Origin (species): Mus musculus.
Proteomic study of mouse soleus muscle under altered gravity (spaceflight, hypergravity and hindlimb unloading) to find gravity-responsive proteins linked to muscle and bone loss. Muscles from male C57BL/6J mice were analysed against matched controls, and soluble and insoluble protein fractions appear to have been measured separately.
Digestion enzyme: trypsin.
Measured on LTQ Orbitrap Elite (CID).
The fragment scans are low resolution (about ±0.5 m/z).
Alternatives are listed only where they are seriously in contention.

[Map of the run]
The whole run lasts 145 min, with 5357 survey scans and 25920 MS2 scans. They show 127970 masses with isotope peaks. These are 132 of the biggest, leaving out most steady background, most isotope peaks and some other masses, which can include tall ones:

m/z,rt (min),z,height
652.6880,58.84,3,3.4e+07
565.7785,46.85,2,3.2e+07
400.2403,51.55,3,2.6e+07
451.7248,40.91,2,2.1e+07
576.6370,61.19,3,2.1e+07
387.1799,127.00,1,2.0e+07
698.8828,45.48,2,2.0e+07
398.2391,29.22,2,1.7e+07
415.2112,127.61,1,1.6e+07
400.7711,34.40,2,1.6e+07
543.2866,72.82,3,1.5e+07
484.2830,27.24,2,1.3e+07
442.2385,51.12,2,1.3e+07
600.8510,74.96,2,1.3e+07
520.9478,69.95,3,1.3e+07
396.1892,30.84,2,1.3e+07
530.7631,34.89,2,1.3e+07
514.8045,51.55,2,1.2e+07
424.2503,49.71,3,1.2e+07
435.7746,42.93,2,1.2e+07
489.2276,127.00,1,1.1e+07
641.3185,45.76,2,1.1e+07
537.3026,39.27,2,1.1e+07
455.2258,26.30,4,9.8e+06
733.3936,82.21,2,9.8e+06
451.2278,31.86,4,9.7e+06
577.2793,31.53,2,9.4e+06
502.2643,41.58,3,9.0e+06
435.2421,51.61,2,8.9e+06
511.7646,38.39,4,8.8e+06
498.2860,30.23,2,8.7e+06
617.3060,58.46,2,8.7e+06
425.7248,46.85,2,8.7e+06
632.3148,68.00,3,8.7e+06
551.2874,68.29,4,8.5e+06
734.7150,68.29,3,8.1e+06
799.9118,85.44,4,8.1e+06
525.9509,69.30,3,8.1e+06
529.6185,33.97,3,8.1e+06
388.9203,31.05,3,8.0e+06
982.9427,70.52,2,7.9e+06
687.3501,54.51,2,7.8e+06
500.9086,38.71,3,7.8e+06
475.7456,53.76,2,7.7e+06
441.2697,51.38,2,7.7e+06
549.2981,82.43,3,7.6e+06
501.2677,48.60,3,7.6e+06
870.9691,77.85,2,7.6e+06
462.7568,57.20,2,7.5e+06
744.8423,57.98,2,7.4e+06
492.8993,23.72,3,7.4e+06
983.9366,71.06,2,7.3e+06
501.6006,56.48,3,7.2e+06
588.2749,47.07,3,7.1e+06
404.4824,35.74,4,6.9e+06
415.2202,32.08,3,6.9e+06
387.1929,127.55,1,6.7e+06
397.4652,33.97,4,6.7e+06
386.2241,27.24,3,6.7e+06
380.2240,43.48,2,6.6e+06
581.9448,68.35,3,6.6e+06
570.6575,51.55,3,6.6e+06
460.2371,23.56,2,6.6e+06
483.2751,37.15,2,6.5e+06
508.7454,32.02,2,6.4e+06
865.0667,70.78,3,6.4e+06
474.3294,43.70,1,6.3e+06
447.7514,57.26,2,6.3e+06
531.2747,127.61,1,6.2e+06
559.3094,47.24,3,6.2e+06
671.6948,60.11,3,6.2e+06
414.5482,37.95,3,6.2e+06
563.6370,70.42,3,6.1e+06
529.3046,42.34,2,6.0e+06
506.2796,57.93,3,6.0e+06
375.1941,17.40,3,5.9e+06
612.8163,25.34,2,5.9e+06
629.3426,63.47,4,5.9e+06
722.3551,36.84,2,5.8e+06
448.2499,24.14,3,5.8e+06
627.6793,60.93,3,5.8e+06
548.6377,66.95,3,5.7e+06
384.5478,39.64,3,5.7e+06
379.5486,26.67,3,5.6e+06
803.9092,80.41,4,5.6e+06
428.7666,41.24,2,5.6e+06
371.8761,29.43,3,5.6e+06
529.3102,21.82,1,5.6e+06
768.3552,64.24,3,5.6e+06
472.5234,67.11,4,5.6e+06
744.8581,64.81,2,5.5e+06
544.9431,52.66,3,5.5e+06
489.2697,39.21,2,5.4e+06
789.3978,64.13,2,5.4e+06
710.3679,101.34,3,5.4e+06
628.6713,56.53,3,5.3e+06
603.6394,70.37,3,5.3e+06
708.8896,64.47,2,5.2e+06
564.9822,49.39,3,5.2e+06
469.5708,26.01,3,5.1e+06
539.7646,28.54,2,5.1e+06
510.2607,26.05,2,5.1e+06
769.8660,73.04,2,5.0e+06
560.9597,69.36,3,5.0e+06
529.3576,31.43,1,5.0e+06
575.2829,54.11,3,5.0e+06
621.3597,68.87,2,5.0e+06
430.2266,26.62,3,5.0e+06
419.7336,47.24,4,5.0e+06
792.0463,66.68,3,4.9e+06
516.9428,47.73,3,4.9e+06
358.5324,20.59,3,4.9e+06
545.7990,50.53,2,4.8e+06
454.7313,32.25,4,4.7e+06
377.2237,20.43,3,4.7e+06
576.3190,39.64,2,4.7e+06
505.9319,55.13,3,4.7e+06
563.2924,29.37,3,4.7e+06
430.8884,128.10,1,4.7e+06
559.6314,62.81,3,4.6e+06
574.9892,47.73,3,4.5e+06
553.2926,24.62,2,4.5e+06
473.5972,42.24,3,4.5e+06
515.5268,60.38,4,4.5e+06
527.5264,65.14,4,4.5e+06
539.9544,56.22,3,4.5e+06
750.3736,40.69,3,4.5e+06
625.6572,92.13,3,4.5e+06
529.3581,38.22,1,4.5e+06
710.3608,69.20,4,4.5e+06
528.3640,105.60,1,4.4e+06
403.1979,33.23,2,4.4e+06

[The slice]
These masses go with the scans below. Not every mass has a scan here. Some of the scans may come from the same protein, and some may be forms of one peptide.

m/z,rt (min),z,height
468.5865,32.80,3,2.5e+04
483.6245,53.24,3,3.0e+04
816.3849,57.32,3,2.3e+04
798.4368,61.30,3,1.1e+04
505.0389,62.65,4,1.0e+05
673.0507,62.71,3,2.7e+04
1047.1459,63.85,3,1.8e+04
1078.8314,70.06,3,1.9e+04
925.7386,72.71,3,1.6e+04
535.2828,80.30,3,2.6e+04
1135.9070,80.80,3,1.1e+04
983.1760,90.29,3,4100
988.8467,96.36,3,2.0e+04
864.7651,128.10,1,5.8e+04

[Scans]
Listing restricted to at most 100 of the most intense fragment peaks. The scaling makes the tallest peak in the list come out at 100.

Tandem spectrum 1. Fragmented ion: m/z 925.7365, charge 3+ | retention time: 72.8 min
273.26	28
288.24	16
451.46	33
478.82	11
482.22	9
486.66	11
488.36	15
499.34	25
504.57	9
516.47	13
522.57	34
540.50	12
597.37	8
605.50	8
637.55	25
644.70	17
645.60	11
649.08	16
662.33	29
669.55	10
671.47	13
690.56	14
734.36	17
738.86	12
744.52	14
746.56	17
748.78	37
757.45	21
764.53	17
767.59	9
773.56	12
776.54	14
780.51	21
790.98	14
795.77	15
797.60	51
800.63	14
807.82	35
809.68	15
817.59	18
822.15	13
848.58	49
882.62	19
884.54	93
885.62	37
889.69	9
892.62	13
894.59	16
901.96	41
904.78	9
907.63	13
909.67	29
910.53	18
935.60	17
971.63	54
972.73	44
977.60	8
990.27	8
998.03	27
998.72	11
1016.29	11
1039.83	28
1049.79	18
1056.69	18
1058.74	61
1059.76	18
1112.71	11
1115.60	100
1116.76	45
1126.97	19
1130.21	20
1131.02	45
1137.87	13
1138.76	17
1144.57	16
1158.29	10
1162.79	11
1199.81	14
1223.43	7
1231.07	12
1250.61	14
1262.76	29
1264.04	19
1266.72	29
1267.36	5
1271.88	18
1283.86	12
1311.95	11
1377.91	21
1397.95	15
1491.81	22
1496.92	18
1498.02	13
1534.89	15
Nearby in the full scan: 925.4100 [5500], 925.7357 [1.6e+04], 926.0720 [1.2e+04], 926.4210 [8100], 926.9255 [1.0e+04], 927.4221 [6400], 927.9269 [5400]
Assignments: 451.46 = y3, 522.57 = y4, 637.55 = y5, 797.60 = y6, 884.54 = y7, 971.63 = y8, 1058.74 = y9, 1115.60 = y10, 1262.76 = y11, 1377.91 = y12, 1491.81 = y13, 746.56 = y13++, 1130.21 = y19++, 1223.43 = y21++, 1056.69 = b9, 757.45 = b13++, 990.27 = b18++, 780.51 = y6-NH3, 499.34 = b5-H2O, 822.15 = b14-H2O++, 1266.72 = y22++ or b11-H2O, 885.62 = y7 M+1, 1059.76 = y9 M+1, 1116.76 = y10 M+1
Interpretation: QDSGQ[Deamidated]YTFKVENDFGSSSC[Carbamidomethyl]DAYLR [low]; or QDSGQYTFKVEN[Deamidated]DFGSSSC[Carbamidomethyl]DAYLR [very low]; or Q[Deamidated]DSGQYTFKVENDFGSSSC[Carbamidomethyl]DAYLR [very low]; or QDSGQYTFKVENDFGSSSC[Carbamidomethyl]DAYLR isolated at M+1 [very low]

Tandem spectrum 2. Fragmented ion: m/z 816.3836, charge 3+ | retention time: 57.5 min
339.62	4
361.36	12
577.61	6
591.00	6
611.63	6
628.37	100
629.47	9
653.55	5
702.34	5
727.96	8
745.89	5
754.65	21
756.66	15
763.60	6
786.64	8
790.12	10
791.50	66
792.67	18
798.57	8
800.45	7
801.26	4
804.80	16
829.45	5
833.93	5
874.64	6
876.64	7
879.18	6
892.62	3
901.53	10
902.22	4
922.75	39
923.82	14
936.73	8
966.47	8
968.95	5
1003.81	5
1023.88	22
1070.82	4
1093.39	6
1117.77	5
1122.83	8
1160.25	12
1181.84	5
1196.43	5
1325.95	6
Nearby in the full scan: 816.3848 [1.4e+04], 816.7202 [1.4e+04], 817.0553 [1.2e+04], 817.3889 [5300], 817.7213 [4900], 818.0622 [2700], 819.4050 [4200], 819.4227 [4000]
Assignments: 361.36 = y3, 628.37 = y6, 791.50 = y7, 922.75 = y8, 1023.88 = y9, 1181.84 = y11, 1325.95 = y13, 786.64 = y15++, 577.61 = b4, 876.64 = b7, 1122.83 = b9, 763.60 = b14++, 653.55 = b12-H2O++, 754.65 = b14-H2O++, 901.53 = b16-H2O++, 1070.82 = b20-H2O++, 629.47 = y6 M+1, 792.67 = y7 M+1, 923.82 = y8 M+1
Interpretation: [Carbamidomethyl]-KDLYANNVM[Oxidation]SGGTTMYPGIADR [very low]; or K[Carbamidomethyl]DLYANNVM[Oxidation]SGGTTMYPGIADR [very low]; or KD[Carbamidomethyl]LYANNVM[Oxidation]SGGTTMYPGIADR [very low]
The peaks do not settle the modification site.

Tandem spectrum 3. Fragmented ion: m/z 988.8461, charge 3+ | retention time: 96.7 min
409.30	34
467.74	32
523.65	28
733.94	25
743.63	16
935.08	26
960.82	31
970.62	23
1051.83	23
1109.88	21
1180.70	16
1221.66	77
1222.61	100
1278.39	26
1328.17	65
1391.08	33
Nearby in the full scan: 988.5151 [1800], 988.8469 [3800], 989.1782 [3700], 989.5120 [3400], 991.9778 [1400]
Assignments: 467.74 = y9++, 733.94 = y14++, 1221.66 = y23++, 1278.39 = y24++, 409.30 = b4
Interpretation: IPVVLPEDEGIYTAFASNIKGNAIC[Carbamidomethyl]SGK isolated at M+1 [low]

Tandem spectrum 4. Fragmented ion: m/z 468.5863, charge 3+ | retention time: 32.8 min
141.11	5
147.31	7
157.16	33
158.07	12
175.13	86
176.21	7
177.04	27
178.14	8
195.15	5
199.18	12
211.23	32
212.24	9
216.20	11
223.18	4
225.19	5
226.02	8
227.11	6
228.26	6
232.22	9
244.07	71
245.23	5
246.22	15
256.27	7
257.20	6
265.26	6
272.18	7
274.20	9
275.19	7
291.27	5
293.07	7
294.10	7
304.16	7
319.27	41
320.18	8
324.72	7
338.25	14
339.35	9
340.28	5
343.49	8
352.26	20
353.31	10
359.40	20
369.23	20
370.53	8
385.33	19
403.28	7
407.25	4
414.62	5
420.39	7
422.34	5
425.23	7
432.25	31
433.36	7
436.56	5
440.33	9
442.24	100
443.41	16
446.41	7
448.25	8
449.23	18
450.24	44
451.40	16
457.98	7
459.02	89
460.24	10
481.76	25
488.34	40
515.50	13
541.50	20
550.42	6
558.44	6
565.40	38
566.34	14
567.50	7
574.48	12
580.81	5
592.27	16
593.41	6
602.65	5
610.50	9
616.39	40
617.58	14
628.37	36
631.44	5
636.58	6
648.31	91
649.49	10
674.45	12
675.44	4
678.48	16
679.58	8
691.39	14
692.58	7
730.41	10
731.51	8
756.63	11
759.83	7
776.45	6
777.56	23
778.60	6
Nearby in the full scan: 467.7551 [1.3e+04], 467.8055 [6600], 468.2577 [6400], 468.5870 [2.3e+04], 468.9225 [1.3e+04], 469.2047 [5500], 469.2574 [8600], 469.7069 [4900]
Assignments: 175.13 = y1, 246.22 = y2, 359.40 = y3, 488.34 = y4, 648.31 = y5, 776.45 = y6, 432.25 = y7++, 481.76 = y8++, 442.24 = b4, 628.37 = b6, 459.02 = b8++, 157.16 = y1-H2O, 425.23 = b4-NH3, 443.41 = b4 M+1, 649.49 = y5 M+1
Interpretation: RGLDVSKC[Carbamidomethyl]EIAR [very high]

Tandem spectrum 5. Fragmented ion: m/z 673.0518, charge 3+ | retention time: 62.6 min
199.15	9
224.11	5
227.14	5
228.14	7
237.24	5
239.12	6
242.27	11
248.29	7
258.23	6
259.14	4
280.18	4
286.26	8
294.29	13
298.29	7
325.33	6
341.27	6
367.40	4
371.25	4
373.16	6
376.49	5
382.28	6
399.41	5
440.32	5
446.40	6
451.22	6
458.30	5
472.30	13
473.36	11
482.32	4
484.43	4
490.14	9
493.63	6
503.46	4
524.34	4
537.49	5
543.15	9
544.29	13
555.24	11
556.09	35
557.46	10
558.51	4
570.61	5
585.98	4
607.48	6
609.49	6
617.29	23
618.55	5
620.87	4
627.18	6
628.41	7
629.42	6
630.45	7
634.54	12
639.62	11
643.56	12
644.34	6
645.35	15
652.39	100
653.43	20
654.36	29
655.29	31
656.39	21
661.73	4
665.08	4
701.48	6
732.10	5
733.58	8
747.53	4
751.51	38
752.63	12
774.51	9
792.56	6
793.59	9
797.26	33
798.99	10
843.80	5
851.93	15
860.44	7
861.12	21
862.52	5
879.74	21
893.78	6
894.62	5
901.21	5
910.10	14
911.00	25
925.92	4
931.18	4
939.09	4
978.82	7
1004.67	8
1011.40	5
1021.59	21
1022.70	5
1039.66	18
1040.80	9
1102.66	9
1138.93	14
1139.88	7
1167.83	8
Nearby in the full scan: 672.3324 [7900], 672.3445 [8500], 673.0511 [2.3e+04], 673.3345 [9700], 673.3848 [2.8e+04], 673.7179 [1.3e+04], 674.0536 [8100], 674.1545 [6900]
Assignments: 248.29 = y2, 484.43 = y4, 652.39 = y6, 751.51 = y7, 879.74 = y8, 490.14 = y9++, 910.10 = y16++, 639.62 = y17+++, 199.15 = b2, 298.29 = b3, 1039.66 = b9, 733.58 = y7-H2O, 280.18 = b3-H2O, 1021.59 = b9-H2O, 555.24 = b5 or y5, 653.43 = y6 M+1, 752.63 = y7 M+1, 1022.70 = b9-H2O M+1, 1040.80 = b9 M+1
Interpretation: TPVQEEIIEVKVPAVHTK [very high]

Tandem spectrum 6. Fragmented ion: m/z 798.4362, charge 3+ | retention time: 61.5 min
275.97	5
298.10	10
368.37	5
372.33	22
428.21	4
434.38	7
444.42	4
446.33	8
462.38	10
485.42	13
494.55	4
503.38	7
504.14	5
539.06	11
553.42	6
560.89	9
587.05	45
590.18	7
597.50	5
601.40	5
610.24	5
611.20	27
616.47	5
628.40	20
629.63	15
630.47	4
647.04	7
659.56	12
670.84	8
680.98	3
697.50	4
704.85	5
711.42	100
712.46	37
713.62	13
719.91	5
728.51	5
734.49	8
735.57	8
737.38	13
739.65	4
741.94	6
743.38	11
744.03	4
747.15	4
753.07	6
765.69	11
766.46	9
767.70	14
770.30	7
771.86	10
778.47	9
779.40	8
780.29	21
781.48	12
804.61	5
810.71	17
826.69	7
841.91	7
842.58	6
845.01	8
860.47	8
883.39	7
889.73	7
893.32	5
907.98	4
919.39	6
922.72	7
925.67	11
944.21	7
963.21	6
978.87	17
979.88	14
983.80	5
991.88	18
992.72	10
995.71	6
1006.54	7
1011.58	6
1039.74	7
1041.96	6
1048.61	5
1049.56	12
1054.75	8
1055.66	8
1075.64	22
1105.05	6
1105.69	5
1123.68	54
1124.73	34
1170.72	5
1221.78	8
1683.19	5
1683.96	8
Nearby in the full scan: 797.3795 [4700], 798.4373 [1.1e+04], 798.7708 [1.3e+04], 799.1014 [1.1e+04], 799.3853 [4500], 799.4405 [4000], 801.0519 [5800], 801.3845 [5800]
Assignments: 372.33 = y3, 485.42 = y4, 711.42 = y6, 810.71 = y7, 978.87 = y9, 1075.64 = y10, 587.05 = y11++, 628.40 = y16+++, 991.88 = y17++, 1048.61 = y18++, 1105.05 = y19++, 737.38 = y19+++, 298.10 = b3, 925.67 = b8, 1054.75 = b9, 1221.78 = b10, 597.50 = y5-NH3, 778.47 = b7-H2O, 1123.68 = b10-H3PO4, 659.56 = b12-H3PO4++, 743.38 = b14-H3PO4++, 611.20 = b11-H3PO4++ or b10++, 712.46 = y6 M+1, 1124.73 = b10-H3PO4 M+1
Interpretation: IAIITQREES[Phospho]PPPAVPEIPKK [high]; or IAIIT[Phospho]QREESPPPAVPEIPKK [very low]
The peaks do not settle the modification site.

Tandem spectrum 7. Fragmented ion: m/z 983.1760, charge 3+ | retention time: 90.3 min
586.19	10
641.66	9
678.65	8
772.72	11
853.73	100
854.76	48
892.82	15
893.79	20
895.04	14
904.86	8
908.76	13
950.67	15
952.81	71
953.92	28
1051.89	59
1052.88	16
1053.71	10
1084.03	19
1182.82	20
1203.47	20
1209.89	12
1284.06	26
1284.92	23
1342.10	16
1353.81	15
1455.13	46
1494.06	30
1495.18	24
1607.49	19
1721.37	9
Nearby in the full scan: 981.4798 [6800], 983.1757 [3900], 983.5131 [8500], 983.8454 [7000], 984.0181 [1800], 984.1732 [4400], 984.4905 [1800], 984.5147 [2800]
Assignments: 853.73 = y7, 952.81 = y8, 1051.89 = y9, 1182.82 = y10, 1284.06 = y11, 1494.06 = y13, 1353.81 = y25++, 772.72 = b7, 1084.03 = b10, 1455.13 = b14, 854.76 = y7 M+1, 953.92 = y8 M+1, 1052.88 = y9 M+1, 1284.92 = y11 M+1, 1495.18 = y13 M+1
Interpretation: IKTADQDLVVDAGQPLTMVVPYDAYPK [high]

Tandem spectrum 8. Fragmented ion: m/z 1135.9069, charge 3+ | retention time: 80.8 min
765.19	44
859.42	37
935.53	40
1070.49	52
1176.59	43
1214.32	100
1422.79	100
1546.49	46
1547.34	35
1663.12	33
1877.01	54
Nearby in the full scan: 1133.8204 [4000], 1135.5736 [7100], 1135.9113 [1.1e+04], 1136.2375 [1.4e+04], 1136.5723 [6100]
Assignments: 765.19 = y14++, 1214.32 = y23++, 1546.49 = y29++, 1877.01 = b18
Interpretation: DVVM[Oxidation]TDTSITEEQAGPGEPAAPFFISKPVVQK isolated at M+1 [low]

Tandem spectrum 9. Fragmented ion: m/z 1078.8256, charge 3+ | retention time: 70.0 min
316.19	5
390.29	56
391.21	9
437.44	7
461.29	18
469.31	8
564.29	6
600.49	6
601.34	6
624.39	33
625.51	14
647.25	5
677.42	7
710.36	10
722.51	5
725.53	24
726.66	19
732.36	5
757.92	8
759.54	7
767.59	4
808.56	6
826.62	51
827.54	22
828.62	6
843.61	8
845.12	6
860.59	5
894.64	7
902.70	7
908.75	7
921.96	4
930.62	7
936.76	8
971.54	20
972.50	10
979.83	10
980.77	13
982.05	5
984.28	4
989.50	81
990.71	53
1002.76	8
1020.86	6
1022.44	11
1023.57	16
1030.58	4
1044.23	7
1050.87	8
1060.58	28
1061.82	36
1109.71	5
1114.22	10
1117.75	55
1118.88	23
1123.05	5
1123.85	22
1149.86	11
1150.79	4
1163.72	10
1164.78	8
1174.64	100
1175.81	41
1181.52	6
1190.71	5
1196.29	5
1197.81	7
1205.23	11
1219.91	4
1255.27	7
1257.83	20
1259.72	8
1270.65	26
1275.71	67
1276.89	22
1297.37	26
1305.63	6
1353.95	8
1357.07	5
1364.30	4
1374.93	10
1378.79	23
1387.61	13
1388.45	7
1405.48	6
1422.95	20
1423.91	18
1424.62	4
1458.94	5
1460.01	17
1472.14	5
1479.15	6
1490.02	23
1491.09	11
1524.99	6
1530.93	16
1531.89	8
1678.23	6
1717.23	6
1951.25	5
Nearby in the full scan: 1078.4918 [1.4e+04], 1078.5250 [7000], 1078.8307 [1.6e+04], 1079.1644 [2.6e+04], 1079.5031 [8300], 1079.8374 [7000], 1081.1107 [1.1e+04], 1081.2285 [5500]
Assignments: 390.29 = y3, 461.29 = y4, 624.39 = y5, 725.53 = y6, 826.62 = y7, 989.50 = y8, 1060.58 = y9, 1117.75 = y10, 1174.64 = y11, 1275.71 = y12, 1374.93 = y13, 710.36 = b6, 980.77 = b18++, 1123.85 = b22++, 1205.23 = b23++, 1387.61 = b26++, 1530.93 = b29++, 843.61 = y16-H2O++, 921.96 = b17-H2O++, 1297.37 = b25-H2O++, 1378.79 = b26-H2O++, 971.54 = y8-H2O or b18-H2O++, 391.21 = y3 M+1, 625.51 = y5 M+1, 827.54 = y7 M+1, 1118.88 = y10 M+1, 1175.81 = y11 M+1, 1276.89 = y12 M+1
Interpretation: AVC[Carbamidomethyl]TN[Deamidated]YKGEASDYATLDVTGGAYTTYASQR [low]; or AVC[Carbamidomethyl]TNYKGEASDYATLDVTGGAYTTYASQR isolated at M+1 [very low]
Deamidation and a 13C precursor both add about 1 Da.

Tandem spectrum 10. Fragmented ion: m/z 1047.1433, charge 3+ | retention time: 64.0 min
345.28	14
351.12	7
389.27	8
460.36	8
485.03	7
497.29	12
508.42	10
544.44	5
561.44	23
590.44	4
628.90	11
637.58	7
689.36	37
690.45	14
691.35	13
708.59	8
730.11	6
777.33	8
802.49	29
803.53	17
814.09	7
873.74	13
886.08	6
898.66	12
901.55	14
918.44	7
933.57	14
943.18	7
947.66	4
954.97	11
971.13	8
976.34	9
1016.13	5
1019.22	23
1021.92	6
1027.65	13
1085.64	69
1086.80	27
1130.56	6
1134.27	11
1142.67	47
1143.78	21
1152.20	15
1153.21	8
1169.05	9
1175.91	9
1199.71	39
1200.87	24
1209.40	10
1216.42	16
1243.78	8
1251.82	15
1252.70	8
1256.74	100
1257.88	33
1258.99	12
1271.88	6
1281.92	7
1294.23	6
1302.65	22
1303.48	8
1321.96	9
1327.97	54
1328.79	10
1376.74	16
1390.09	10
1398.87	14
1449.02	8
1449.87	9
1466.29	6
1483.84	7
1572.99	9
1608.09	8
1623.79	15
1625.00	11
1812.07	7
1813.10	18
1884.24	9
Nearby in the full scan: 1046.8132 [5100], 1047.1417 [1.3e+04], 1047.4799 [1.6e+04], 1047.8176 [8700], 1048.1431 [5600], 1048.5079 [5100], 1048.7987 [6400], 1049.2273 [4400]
Assignments: 345.28 = y3, 460.36 = y4, 561.44 = y5, 689.36 = y6, 802.49 = y7, 1085.64 = y10, 1142.67 = y11, 1199.71 = y12, 1256.74 = y13, 628.90 = y13++, 1327.97 = y14, 730.11 = y15++, 901.55 = y19++, 1152.20 = y23++, 1216.42 = y24++, 1251.82 = y25++, 389.27 = b3, 1623.79 = b14, 1027.65 = b20++, 1169.05 = b23++, 544.44 = y5-NH3, 690.45 = y6 M+1, 803.53 = y7 M+1, 1086.80 = y10 M+1, 1143.78 = y11 M+1, 1200.87 = y12 M+1, 1257.88 = y13 M+1, 1328.79 = y14 M+1
Interpretation: MEQFTAQNEEEKTGGMAGGGPDALQTDGLR isolated at M+1 [low]; or MEQFTAQN[Deamidated]EEEKTGGMAGGGPDALQTDGLR [very low]; or MEQFTAQ[Deamidated]NEEEKTGGMAGGGPDALQTDGLR [very low]

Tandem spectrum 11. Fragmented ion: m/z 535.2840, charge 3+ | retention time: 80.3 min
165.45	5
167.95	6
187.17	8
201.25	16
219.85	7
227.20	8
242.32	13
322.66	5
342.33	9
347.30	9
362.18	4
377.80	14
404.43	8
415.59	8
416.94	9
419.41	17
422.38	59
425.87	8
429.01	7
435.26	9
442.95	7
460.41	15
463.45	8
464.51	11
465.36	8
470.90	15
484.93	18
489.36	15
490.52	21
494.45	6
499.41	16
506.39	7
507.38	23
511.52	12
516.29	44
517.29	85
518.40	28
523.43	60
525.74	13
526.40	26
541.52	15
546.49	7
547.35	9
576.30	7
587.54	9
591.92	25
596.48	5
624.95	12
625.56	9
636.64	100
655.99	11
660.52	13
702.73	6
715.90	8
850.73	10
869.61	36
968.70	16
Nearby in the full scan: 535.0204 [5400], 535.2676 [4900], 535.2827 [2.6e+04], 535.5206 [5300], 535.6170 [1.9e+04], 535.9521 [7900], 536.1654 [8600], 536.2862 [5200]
Assignments: 422.38 = y4, 523.43 = y5, 636.64 = y6, 850.73 = y8, 425.87 = y8++, 490.52 = y9++, 596.48 = y11++, 660.52 = y13++, 342.33 = b3, 625.56 = b6, 377.80 = b7++, 869.61 = b8, 435.26 = b8++, 968.70 = b9, 484.93 = b9++, 541.52 = b10++, 591.92 = b11++, 655.99 = b13++, 347.30 = y3-H2O, 404.43 = y4-H2O, 506.39 = y5-NH3
Interpretation: [Carbamyl]-LKGADPEDVITGAFK [low]; or LK[Carbamyl]GADPEDVITGAFK [very low]
The peaks do not settle the modification site.

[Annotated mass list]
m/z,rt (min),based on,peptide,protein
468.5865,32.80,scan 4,RGLDVSKC[Carbamidomethyl]EIAR,Coro6 (or a close relative)
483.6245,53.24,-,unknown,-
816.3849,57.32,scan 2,[Carbamidomethyl]-KDLYANNVM[Oxidation]SGGTTMYPGIADR (only a guess),"Acta1, if the peptide is right"
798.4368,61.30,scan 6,IAIITQREES[Phospho]PPPAVPEIPKK (site uncertain),Ttn
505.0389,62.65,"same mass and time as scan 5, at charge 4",TPVQEEIIEVKVPAVHTK,Ttn
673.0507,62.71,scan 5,TPVQEEIIEVKVPAVHTK,Ttn
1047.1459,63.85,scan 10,MEQFTAQNEEEKTGGMAGGGPDALQTDGLR isolated at M+1 (modification uncertain),Synpo2
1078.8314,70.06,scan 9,AVC[Carbamidomethyl]TN[Deamidated]YKGEASDYATLDVTGGAYTTYASQR (only a guess),"Ttn, if the peptide is right"
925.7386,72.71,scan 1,QDSGQ[Deamidated]YTFKVENDFGSSSC[Carbamidomethyl]DAYLR (only a guess),"Ttn, if the peptide is right"
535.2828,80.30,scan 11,[Carbamyl]-LKGADPEDVITGAFK (uncertain),"Myl11, if the peptide is right"
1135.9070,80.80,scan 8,DVVM[Oxidation]TDTSITEEQAGPGEPAAPFFISKPVVQK isolated at M+1 (uncertain),"Ttn, if the peptide is right"
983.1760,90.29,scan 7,IKTADQDLVVDAGQPLTMVVPYDAYPK,Ttn
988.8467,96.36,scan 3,IPVVLPEDEGIYTAFASNIKGNAIC[Carbamidomethyl]SGK isolated at M+1 (uncertain),"Ttn, if the peptide is right"
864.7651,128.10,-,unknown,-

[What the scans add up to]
- Scans 5, 6 and 7: 3 peptides of Titin (Ttn, A2ASS6). These scans cover residues 10107-10124, 10272-10292 and 14791-14817 of its 35213 residues. Scans 1, 3, 8 and 9 may belong here too.